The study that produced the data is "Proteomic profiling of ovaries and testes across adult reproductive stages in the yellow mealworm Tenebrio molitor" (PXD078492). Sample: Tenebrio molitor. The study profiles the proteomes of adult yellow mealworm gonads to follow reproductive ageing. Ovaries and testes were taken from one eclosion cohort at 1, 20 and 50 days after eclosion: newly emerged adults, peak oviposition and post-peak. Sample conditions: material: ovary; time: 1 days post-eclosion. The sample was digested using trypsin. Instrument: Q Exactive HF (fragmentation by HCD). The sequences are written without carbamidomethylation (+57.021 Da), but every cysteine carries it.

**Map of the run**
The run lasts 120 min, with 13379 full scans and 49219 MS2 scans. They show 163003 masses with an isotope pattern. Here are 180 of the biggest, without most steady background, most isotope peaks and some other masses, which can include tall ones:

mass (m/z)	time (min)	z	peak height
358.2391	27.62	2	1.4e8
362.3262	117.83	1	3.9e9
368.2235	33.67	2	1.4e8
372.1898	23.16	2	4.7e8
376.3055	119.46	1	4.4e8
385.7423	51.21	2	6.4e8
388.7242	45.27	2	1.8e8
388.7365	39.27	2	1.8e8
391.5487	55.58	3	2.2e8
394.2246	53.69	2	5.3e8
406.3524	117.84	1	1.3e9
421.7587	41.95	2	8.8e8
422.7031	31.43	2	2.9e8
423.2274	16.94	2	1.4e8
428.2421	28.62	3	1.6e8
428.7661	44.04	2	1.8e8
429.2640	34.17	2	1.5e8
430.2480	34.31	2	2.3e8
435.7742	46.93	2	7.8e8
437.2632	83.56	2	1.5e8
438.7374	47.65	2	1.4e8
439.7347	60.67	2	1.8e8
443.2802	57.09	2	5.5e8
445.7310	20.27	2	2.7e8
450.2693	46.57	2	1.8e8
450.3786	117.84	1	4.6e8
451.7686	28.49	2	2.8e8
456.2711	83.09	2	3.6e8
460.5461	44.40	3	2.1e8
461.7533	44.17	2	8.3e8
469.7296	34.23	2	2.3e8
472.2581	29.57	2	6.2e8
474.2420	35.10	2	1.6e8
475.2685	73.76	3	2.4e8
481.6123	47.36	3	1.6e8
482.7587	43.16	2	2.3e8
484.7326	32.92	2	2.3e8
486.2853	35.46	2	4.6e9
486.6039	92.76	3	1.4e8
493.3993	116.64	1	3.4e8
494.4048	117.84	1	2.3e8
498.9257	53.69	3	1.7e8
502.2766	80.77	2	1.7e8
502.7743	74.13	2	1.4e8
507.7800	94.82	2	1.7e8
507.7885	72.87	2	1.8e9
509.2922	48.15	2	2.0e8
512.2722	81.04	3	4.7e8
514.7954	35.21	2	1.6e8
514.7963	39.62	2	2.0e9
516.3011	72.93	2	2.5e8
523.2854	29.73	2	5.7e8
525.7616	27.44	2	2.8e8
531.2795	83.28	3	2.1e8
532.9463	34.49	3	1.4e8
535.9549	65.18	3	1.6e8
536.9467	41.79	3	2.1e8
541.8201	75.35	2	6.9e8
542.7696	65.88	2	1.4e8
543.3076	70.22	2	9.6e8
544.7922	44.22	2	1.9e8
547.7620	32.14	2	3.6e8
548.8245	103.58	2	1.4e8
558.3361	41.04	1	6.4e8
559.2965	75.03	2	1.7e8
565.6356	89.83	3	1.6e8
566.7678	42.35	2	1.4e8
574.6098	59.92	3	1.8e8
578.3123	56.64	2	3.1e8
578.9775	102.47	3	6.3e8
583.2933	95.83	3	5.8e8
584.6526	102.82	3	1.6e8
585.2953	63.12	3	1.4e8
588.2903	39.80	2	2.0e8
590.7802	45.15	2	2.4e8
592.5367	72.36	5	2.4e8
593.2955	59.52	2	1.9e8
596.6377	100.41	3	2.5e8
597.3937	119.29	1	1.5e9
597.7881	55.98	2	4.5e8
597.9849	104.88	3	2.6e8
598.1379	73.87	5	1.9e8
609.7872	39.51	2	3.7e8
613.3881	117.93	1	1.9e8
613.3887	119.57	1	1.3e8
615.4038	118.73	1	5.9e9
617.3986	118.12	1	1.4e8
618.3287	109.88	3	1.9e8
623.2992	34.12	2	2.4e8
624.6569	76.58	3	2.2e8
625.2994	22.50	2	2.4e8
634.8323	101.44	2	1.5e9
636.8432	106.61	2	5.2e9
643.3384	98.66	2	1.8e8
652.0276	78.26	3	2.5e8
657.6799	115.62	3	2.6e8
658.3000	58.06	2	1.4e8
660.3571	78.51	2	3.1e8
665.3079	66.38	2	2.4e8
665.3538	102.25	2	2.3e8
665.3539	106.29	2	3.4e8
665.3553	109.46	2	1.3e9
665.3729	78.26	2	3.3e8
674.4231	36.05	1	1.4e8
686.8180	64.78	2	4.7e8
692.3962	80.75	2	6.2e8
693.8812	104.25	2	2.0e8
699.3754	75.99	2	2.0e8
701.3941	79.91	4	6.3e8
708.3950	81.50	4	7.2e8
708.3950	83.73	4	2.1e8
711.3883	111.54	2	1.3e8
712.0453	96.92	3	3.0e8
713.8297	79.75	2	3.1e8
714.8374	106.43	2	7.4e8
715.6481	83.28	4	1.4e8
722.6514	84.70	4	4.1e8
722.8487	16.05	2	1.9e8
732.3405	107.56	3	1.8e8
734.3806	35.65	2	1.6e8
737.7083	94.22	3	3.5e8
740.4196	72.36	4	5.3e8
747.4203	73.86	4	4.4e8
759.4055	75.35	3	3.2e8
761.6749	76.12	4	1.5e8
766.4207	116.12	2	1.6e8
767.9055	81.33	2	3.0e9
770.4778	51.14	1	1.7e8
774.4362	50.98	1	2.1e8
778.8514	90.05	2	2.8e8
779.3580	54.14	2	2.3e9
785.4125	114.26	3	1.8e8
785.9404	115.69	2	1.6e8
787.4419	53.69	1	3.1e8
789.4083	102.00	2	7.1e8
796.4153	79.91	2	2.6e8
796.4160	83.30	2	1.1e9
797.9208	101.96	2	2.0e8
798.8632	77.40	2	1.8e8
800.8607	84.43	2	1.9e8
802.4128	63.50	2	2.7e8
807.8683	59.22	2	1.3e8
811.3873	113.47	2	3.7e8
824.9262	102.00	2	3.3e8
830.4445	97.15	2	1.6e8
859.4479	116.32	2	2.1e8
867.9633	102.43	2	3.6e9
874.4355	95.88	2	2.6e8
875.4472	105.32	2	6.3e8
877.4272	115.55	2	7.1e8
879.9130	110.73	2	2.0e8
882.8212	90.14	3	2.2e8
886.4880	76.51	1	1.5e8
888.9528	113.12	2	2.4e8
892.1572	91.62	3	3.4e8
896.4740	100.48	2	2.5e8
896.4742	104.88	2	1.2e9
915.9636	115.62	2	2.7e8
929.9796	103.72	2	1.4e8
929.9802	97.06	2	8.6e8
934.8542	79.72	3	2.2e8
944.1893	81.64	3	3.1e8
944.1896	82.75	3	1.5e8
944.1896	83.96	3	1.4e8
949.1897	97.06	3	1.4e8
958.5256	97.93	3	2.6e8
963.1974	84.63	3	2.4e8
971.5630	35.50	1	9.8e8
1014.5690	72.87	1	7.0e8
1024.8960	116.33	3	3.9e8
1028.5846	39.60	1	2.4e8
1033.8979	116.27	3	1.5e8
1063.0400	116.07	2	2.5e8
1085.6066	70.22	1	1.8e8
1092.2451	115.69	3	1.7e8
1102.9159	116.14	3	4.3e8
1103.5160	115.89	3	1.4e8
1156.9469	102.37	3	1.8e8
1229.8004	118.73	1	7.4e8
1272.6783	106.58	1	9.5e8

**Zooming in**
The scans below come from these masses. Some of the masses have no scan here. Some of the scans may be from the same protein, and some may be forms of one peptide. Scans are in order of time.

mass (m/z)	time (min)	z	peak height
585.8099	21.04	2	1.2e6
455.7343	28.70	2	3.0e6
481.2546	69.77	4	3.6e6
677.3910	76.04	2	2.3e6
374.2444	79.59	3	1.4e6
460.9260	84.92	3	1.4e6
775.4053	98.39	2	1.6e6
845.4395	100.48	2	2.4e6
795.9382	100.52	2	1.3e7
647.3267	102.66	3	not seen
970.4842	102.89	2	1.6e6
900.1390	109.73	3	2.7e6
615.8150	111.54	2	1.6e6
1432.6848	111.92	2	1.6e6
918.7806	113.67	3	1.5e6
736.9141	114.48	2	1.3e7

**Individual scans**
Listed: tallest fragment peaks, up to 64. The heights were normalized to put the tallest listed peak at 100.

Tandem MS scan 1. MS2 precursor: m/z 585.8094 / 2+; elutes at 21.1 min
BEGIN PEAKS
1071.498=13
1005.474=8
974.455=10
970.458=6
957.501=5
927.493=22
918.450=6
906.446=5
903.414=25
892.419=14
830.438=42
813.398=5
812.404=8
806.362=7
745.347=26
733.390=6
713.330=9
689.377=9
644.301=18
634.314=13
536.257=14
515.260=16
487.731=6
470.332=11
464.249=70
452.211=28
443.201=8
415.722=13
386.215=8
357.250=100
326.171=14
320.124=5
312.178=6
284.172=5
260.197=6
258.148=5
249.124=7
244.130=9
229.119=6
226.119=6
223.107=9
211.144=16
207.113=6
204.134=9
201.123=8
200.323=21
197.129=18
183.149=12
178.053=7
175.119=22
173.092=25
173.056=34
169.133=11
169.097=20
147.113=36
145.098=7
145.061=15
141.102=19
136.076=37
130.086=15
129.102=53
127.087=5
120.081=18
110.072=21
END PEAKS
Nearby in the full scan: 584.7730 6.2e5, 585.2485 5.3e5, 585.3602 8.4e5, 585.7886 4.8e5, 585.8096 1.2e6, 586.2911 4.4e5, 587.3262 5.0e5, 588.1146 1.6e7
Possible identities:
* TAAPPVTQTER 0.99
From: PROP1-like PPR domain-containing protein (GEV33_011739, A0A8J6HAF0)
Ions assigned: a2 at 145.098 | b2 at 173.092 | y1 at 175.119 | b3-H2O at 226.119 | b3 at 244.130 | y7++ at 415.722 | y8++ at 464.249 | y4-H2O at 515.260 | y5 at 634.314 | y6 at 733.390 | y7 at 830.438 | y8 at 927.493

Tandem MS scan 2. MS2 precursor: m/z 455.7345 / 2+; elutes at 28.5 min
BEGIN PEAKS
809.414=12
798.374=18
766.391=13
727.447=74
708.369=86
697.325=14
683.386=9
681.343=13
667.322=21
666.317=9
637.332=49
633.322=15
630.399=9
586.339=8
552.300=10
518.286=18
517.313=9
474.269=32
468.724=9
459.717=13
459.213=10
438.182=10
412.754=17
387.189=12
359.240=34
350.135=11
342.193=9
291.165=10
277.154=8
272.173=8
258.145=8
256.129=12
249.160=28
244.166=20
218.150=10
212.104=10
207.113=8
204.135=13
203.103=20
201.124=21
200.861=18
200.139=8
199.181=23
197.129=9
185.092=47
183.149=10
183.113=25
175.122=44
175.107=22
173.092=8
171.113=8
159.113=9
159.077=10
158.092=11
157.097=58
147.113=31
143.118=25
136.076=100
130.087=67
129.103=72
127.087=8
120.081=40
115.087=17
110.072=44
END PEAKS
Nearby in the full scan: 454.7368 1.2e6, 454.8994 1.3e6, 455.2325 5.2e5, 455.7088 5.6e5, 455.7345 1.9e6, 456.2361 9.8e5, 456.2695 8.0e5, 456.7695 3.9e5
Possible identities:
* TTAYDIAR 0.99
From: threonine--tRNA ligase (GEV33_011898, A0A8J6L7N8)
Ions assigned: immonium Y at 136.076 | y1-NH3 at 158.092 | a2 at 175.107 | y1 at 175.122 | b2-H2O at 185.092 | b2 at 203.103 | b3-H2O at 256.129 | internal-AYD at 350.135 | y3 at 359.240 | y4 at 474.269 | y5 at 637.332 | y6 at 708.369 | y7 at 809.414

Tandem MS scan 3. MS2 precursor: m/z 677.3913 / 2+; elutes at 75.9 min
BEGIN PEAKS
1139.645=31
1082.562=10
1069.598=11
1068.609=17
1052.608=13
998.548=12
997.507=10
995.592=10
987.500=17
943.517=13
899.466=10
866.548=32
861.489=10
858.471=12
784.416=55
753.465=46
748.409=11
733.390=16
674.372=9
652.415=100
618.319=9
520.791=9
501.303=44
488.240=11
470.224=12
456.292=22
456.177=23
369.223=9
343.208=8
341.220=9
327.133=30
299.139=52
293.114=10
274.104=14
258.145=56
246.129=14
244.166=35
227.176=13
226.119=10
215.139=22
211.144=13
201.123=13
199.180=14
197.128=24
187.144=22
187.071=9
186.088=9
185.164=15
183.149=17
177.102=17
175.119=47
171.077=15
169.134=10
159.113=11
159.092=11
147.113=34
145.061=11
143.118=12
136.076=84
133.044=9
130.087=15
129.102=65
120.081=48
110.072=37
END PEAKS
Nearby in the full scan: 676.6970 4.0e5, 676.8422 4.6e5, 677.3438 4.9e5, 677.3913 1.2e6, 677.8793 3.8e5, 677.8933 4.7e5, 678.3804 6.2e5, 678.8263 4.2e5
Possible identities:
* LTSGELTPVPIAR 0.99
From: PROP1-like PPR domain-containing protein (GEV33_011739, A0A8J6HAF0)
Ions assigned: y1 at 175.119 | a2 at 187.144 | b2-H2O at 197.128 | b2 at 215.139 | internal-SGE at 274.104 | y4 at 456.292 | b5-H2O at 470.224 | b5 at 488.240 | y6 at 652.415 | y7 at 753.465 | y8 at 866.548 | y9 at 995.592 | y10 at 1052.608 | y11 at 1139.645

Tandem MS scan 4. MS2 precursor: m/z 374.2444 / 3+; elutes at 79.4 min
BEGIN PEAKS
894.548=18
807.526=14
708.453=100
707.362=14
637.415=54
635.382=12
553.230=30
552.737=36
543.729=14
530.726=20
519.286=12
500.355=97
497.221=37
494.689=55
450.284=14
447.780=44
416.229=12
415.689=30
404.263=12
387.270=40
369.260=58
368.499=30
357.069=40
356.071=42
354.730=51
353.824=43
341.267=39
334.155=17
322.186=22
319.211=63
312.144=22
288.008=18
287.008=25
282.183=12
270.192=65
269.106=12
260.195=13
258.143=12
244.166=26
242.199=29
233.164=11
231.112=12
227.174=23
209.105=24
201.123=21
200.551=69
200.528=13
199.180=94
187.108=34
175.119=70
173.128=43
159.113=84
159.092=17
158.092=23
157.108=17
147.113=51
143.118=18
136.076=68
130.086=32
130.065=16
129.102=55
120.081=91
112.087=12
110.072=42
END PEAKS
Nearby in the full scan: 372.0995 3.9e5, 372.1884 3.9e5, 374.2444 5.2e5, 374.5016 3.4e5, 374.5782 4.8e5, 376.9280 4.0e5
Possible identities:
* ILSVAHLLVR 0.99
From: PROP1-like PPR domain-containing protein (GEV33_011739, A0A8J6HAF0)
Ions assigned: immonium H at 110.072 | immonium R-NH3 at 112.087 | y1-H2O at 157.108 | y1-NH3 at 158.092 | y1 at 175.119 | a2 at 199.180 | b2 at 227.174 | internal-SVA at 258.143 | y5++ at 319.211 | internal-AHL at 322.186 | y6++ at 354.730 | y3-H2O at 369.260 | y3 at 387.270 | y7++ at 404.263 | y8++ at 447.780 | y4 at 500.355 | y5 at 637.415 | y6 at 708.453 | y7 at 807.526 | y8 at 894.548

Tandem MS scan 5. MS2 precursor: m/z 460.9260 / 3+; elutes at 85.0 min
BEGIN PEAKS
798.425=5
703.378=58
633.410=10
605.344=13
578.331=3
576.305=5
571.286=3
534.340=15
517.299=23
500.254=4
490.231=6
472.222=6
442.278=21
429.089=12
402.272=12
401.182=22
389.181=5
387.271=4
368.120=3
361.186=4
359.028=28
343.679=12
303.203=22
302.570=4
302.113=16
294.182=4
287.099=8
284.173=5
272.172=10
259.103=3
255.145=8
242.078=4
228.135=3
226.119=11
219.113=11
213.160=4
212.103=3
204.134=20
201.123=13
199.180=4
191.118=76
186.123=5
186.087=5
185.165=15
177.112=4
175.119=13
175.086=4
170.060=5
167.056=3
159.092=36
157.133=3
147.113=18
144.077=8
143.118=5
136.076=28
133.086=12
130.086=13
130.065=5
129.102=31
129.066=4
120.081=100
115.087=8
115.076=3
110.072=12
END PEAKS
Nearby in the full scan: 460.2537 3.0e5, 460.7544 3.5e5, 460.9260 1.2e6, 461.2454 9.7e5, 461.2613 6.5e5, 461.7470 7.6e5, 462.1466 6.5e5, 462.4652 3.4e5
Possible identities:
* LVQEIWNTLHK 0.35
* none of these 0.65
From: PROP1-like PPR domain-containing protein (GEV33_011739, A0A8J6HAF0), if the peptide is right
Ions assigned: immonium H at 110.072 | y1-H2O at 129.102 | y1-NH3 at 130.086 | y1 at 147.113 | immonium W at 159.092 | a2 at 185.165 | b2 at 213.160 | y2 at 284.173 | y9-NH3++ at 576.305 | y6 at 798.425
Further peaks fit a co-eluting peptide: AFWDVVGK [z=2] - y2 at 204.134 | b2 at 219.113 | y3 at 303.203 | y4 at 402.272 | y5 at 517.299 | y6 at 703.378

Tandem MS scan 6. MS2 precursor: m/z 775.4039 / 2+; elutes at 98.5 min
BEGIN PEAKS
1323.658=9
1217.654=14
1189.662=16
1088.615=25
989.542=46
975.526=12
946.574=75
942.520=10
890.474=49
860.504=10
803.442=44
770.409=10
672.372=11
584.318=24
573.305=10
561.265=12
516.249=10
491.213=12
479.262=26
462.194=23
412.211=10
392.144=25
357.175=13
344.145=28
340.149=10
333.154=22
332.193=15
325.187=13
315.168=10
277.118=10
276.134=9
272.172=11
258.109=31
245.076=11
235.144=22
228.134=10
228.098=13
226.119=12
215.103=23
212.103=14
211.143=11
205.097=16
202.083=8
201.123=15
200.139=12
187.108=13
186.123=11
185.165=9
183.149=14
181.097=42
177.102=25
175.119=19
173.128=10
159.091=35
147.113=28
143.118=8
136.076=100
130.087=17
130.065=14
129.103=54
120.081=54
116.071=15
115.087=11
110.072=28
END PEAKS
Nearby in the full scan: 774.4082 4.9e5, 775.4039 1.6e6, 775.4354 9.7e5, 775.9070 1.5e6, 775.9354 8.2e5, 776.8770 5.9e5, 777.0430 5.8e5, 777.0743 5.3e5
Possible identities:
* GFQEVVSPNIFNAK 0.99
From: threonine--tRNA ligase (GEV33_011898, A0A8J6L7N8)
Ions assigned: immonium F at 120.081 | y1-H2O at 129.103 | y1-NH3 at 130.087 | y1 at 147.113 | a2 at 177.102 | y2-H2O at 200.139 | y2-NH3 at 201.123 | b2 at 205.097 | y3-NH3 at 315.168 | internal-PNI at 325.187 | y3 at 332.193 | b3 at 333.154 | internal-QEV at 357.175 | b4 at 462.194 | y4 at 479.262 | b5 at 561.265 | y7 at 803.442 | y8 at 890.474 | y9 at 989.542 | y10 at 1088.615 | y11 at 1217.654

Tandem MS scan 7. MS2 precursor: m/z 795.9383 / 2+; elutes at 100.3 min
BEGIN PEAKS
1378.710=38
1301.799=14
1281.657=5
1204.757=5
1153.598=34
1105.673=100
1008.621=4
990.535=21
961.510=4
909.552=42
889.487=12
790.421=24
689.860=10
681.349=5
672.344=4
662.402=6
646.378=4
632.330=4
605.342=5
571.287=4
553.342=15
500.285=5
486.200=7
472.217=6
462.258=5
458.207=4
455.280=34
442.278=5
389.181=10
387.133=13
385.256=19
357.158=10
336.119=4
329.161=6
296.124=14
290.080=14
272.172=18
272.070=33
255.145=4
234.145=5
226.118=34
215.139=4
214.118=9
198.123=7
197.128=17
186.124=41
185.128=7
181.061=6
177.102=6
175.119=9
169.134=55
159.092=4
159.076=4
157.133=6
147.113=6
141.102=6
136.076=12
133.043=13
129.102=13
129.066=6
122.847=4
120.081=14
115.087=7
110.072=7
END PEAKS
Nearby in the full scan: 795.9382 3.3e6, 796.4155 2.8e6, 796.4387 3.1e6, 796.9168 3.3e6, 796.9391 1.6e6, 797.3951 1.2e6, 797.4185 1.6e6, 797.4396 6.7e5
Possible identities:
* LASAGDLDSLAIIDSK picked at isotope +2 0.40
* none of these 0.60
From: PROP1-like PPR domain-containing protein (GEV33_011739, A0A8J6HAF0), if the peptide is right
Ions assigned: y1-H2O at 129.102 | y1 at 147.113 | a2 at 157.133 | b2 at 185.128 | y2 at 234.145 | y4 at 462.258 | y6 at 646.378 | y9 at 961.510

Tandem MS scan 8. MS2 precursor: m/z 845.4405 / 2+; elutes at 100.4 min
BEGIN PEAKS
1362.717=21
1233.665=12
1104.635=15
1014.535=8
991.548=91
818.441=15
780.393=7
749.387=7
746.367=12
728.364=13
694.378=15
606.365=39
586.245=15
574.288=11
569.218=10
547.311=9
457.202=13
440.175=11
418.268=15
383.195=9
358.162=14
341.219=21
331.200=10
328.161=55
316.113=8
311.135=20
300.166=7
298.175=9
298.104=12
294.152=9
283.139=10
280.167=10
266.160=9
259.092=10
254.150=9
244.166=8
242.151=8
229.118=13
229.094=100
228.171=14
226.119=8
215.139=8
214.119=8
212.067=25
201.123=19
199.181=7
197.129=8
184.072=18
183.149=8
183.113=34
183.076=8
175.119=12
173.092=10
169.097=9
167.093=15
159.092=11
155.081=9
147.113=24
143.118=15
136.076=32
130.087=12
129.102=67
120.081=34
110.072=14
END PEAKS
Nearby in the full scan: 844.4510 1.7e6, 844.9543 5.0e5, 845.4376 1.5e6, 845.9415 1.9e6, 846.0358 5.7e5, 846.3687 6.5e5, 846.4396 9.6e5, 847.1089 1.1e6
Possible identities:
* NNVEEIPTVFETAVK 0.99
From: PROP1-like PPR domain-containing protein (GEV33_011739, A0A8J6HAF0)
Ions assigned: immonium F at 120.081 | y1-H2O at 129.102 | y1-NH3 at 130.087 | y1 at 147.113 | internal-TA-H2O at 155.081 | internal-TA at 173.092 | internal-TV-H2O at 183.113 | internal-TV at 201.123 | b2-NH3 at 212.067 | internal-NV at 214.119 | y2-H2O at 228.171 | b2 at 229.094 | internal-VE at 229.118 | internal-EE at 259.092 | internal-PTV-H2O at 280.167 | internal-PTV at 298.175 | a3 at 300.166 | b3-NH3 at 311.135 | b3 at 328.161 | internal-VEE at 358.162 | y4 at 418.268 | b4-NH3 at 440.175 | b4 at 457.202 | y5 at 547.311 | b5-NH3 at 569.218 | internal-PTVFE at 574.288 | b5 at 586.245 | y6 at 694.378 | y9 at 991.548 | y10 at 1104.635 | y11 at 1233.665 | y12 at 1362.717

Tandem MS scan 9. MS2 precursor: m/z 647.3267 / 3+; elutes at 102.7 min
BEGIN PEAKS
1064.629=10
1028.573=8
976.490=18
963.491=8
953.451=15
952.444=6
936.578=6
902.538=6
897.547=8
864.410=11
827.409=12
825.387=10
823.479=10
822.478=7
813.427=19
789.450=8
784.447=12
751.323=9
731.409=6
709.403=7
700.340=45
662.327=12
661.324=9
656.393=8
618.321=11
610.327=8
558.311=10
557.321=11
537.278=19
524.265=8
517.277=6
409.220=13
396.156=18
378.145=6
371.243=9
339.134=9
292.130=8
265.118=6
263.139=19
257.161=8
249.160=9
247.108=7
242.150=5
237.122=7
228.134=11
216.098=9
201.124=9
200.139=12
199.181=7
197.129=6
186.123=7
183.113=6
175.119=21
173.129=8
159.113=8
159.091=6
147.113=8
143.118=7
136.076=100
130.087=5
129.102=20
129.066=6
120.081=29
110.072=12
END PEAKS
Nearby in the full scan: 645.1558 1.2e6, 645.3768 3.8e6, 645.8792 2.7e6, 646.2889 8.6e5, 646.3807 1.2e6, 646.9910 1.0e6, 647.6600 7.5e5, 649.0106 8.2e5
Possible identities:
* TNYEKDIVYLYQFSR picked at isotope +1 0.99
From: Uncharacterized protein (GEV33_006494, A0A8J6HL39)
Ions assigned: immonium F at 120.081 | immonium Y at 136.076 | y1 at 175.119 | b2 at 216.098 | y3 at 409.220 | y4 at 537.278 | y5 at 700.340 | b6 at 751.323 | y6 at 813.427 | b7 at 864.410 | y7 at 976.490

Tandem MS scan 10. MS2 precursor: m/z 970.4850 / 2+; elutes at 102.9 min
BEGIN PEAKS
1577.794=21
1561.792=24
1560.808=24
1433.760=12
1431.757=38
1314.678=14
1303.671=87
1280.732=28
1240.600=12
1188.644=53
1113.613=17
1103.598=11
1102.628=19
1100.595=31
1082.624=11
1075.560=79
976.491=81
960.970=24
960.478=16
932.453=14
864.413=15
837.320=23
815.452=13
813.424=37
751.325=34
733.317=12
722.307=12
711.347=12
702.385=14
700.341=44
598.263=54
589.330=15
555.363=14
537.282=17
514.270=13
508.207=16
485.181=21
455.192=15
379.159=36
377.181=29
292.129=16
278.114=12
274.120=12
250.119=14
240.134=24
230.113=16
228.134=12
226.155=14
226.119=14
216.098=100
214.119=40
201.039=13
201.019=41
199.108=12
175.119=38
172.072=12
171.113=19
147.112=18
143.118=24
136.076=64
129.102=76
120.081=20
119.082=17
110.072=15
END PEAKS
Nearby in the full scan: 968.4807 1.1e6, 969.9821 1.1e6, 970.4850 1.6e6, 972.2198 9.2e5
Possible identities:
* TNYEKDIVYLYQFSR picked at isotope +1 0.99
From: Uncharacterized protein (GEV33_006494, A0A8J6HL39)
Ions assigned: immonium F at 120.081 | immonium Y at 136.076 | y1 at 175.119 | b2 at 216.098 | internal-NY-CO at 250.119 | internal-NY at 278.114 | internal-YQ at 292.129 | b3 at 379.159 | b4 at 508.207 | y4 at 537.282 | y5 at 700.341 | b6-H2O at 733.317 | b6 at 751.325 | y6 at 813.424 | b7 at 864.413 | parent-H2O++ at 960.970 | y7 at 976.491 | y8 at 1075.560 | y9 at 1188.644 | y10 at 1303.671 | y11 at 1431.757 | y12 at 1560.808

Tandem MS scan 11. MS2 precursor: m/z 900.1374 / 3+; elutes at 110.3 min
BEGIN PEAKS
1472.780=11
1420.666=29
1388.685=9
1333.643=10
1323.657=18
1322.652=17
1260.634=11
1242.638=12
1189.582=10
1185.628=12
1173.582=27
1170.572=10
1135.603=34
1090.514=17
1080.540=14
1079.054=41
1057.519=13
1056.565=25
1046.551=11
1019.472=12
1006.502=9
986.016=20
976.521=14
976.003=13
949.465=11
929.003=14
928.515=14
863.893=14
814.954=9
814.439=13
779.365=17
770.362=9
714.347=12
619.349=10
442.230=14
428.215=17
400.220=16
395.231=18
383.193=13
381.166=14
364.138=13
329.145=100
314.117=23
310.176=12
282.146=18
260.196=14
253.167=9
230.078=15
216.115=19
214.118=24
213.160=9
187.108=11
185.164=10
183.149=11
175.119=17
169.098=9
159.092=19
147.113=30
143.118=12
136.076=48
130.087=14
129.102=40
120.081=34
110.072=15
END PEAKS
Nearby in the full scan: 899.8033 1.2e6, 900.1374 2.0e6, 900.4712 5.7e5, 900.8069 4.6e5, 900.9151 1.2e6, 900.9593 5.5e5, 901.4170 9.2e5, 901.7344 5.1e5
Possible identities:
* VNDVLWDLDRPLEDNCKLELLK picked at isotope +1 0.90
From: threonine--tRNA ligase (GEV33_011898, A0A8J6L7N8)
Ions assigned: y1-H2O at 129.102 | y1-NH3 at 130.087 | y1 at 147.113 | immonium W at 159.092 | b2 at 214.118 | y2 at 260.196 | b3 at 329.145 | a4 at 400.220 | b4 at 428.215 | internal-NDVL at 442.230 | y13++ at 814.439 | y15++ at 928.515 | y16++ at 986.016 | y17++ at 1079.054 | y18++ at 1135.603 | y20++ at 1242.638 | b11 at 1323.657

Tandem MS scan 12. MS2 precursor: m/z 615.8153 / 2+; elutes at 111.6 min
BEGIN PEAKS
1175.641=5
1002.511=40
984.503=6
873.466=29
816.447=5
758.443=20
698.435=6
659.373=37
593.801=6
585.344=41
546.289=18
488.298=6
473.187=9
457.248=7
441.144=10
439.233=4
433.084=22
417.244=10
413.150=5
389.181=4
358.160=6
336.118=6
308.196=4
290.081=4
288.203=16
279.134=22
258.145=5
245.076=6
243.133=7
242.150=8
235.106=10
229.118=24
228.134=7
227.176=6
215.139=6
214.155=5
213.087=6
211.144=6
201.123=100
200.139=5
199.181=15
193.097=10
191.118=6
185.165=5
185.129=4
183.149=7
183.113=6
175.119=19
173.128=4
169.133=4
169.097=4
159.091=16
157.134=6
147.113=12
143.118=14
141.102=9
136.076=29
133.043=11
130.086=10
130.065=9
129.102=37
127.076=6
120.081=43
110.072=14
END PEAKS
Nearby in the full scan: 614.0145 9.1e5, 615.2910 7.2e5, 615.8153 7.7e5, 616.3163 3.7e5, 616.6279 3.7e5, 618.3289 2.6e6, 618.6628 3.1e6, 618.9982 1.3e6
Possible identities:
* DIEDVLEEIR 0.99
From: PROP1-like PPR domain-containing protein (GEV33_011739, A0A8J6HAF0)
Ions assigned: y1 at 175.119 | a2 at 201.123 | b2 at 229.118 | y2 at 288.203 | b3 at 358.160 | y3 at 417.244 | b4 at 473.187 | y4 at 546.289 | y5 at 659.373 | y6 at 758.443 | y7 at 873.466 | y8-H2O at 984.503 | y8 at 1002.511

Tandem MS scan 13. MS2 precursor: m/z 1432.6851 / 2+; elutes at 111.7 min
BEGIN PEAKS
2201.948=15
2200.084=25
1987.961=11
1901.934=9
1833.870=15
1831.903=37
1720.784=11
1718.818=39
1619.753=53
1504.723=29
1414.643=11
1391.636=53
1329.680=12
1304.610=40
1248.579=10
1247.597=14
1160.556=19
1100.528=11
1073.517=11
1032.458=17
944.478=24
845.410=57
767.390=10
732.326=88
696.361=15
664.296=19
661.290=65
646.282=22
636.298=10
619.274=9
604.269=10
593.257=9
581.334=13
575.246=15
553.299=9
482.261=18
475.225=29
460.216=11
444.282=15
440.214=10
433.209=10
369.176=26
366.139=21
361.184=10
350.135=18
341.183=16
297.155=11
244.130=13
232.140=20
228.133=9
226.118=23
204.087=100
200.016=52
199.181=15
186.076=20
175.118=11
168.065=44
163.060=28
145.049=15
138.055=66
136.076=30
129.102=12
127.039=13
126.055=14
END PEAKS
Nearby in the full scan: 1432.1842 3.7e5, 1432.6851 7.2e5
Possible identities: unidentified

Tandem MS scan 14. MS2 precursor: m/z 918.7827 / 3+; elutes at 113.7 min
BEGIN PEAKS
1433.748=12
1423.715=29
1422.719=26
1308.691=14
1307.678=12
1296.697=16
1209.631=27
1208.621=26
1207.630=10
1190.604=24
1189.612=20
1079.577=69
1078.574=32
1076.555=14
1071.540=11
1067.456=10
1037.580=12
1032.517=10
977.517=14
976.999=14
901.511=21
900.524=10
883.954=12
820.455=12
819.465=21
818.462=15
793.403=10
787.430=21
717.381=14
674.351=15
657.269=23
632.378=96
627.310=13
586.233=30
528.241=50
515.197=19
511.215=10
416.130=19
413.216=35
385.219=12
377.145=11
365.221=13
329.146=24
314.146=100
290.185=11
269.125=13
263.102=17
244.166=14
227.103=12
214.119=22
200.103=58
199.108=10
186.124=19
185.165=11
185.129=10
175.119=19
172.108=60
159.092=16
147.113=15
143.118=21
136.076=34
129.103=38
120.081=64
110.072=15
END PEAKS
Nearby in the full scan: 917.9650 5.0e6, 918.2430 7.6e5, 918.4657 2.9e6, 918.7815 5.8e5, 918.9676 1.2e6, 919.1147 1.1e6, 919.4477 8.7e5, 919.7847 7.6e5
Possible identities:
* FDNPEAQSVFWHSTAHILGEALER 0.99
From: threonine--tRNA ligase (GEV33_011898, A0A8J6L7N8)
Ions assigned: immonium H at 110.072 | immonium F at 120.081 | immonium W at 159.092 | y1 at 175.119 | b2 at 263.102 | internal-EAQ at 329.146 | b3 at 377.145 | y7-H2O++ at 385.219 | y6 at 674.351 | y13++ at 717.381 | y7 at 787.430 | y21+++ at 793.403 | y15++ at 883.954 | y8 at 900.524 | y17++ at 976.999 | y18-NH3++ at 1032.517 | y9 at 1037.580 | y19++ at 1076.555 | y21++ at 1189.612 | y12 at 1296.697 | y13 at 1433.748

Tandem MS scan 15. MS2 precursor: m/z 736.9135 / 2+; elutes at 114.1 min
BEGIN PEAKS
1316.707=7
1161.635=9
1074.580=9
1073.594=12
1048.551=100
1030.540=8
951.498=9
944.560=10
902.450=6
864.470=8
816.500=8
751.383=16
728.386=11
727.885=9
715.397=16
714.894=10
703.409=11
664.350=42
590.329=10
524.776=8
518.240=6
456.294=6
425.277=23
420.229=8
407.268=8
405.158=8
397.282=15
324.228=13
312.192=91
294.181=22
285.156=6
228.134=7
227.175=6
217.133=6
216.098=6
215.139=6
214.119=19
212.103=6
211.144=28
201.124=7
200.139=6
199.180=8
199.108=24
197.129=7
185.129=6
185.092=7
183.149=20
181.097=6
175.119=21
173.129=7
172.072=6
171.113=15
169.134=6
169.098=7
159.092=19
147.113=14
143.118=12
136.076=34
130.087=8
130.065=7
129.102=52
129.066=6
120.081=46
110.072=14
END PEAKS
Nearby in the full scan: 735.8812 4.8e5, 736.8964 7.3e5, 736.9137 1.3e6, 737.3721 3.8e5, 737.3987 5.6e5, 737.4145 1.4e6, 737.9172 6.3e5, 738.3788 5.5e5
Possible identities:
* TPLLPSLSPFCLK 0.99
From: Uncharacterized protein (GEV33_006494, A0A8J6HL39)
Ions assigned: immonium F at 120.081 | y1-H2O at 129.102 | y1-NH3 at 130.087 | y1 at 147.113 | a2 at 171.113 | internal-SL-CO at 173.129 | b2-H2O at 181.097 | internal-PL-CO at 183.149 | internal-PS at 185.092 | b2 at 199.108 | internal-LL-CO at 199.180 | internal-SL at 201.124 | internal-PL at 211.144 | internal-LL at 227.175 | b3-H2O at 294.181 | b3 at 312.192 | internal-PLL at 324.228 | a4 at 397.282 | internal-PFC at 405.158 | b4-H2O at 407.268 | y3 at 420.229 | b4 at 425.277 | internal-PFCL at 518.240 | y9++ at 524.776 | y5 at 664.350 | y6 at 751.383 | y7 at 864.470 | y8 at 951.498 | y9-H2O at 1030.540 | y9 at 1048.551 | y10 at 1161.635

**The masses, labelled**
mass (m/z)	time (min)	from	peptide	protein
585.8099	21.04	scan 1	TAAPPVTQTER	PROP1-like PPR domain-containing protein (A0A8J6HAF0)
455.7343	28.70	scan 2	TTAYDIAR	threonine--tRNA ligase (A0A8J6L7N8)
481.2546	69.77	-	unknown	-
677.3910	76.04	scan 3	LTSGELTPVPIAR	PROP1-like PPR domain-containing protein (A0A8J6HAF0)
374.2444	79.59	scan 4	ILSVAHLLVR	PROP1-like PPR domain-containing protein (A0A8J6HAF0)
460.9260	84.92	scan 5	LVQEIWNTLHK (only a guess)	PROP1-like PPR domain-containing protein (A0A8J6HAF0), if the peptide is right
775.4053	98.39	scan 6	GFQEVVSPNIFNAK	threonine--tRNA ligase (A0A8J6L7N8)
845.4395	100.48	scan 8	NNVEEIPTVFETAVK	PROP1-like PPR domain-containing protein (A0A8J6HAF0)
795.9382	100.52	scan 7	LASAGDLDSLAIIDSK picked at isotope +2 (only a guess)	PROP1-like PPR domain-containing protein (A0A8J6HAF0), if the peptide is right
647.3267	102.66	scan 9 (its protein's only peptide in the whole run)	TNYEKDIVYLYQFSR picked at isotope +1	Uncharacterized protein (A0A8J6HL39) (rests on one peptide)
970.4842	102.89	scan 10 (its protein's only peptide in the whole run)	TNYEKDIVYLYQFSR picked at isotope +1	Uncharacterized protein (A0A8J6HL39) (rests on one peptide)
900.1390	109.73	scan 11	VNDVLWDLDRPLEDNCKLELLK picked at isotope +1	threonine--tRNA ligase (A0A8J6L7N8)
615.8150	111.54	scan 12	DIEDVLEEIR	PROP1-like PPR domain-containing protein (A0A8J6HAF0)
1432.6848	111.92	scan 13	unknown	-
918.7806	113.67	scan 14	FDNPEAQSVFWHSTAHILGEALER	threonine--tRNA ligase (A0A8J6L7N8)
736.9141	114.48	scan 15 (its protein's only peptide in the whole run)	TPLLPSLSPFCLK	Uncharacterized protein (A0A8J6HL39) (rests on one peptide)

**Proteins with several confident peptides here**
- Scans 1, 3, 4, 8 and 12: 5 peptides of PROP1-like PPR domain-containing protein (GEV33_011739, A0A8J6HAF0). These scans cover residues 81-90, 626-638, 746-755, 1013-1023 and 1279-1293 of its 1345 residues. Scans 5 and 7 may belong here too.
- Scans 2, 6, 11 and 14: 4 peptides of threonine--tRNA ligase (GEV33_011898, A0A8J6L7N8). These scans cover residues 84-91, 106-151 and 352-365 of its 705 residues.
- Scans 9, 10 and 15: 2 peptides of Uncharacterized protein (GEV33_006494, A0A8J6HL39). These scans cover residues 159-186 of its 222 residues.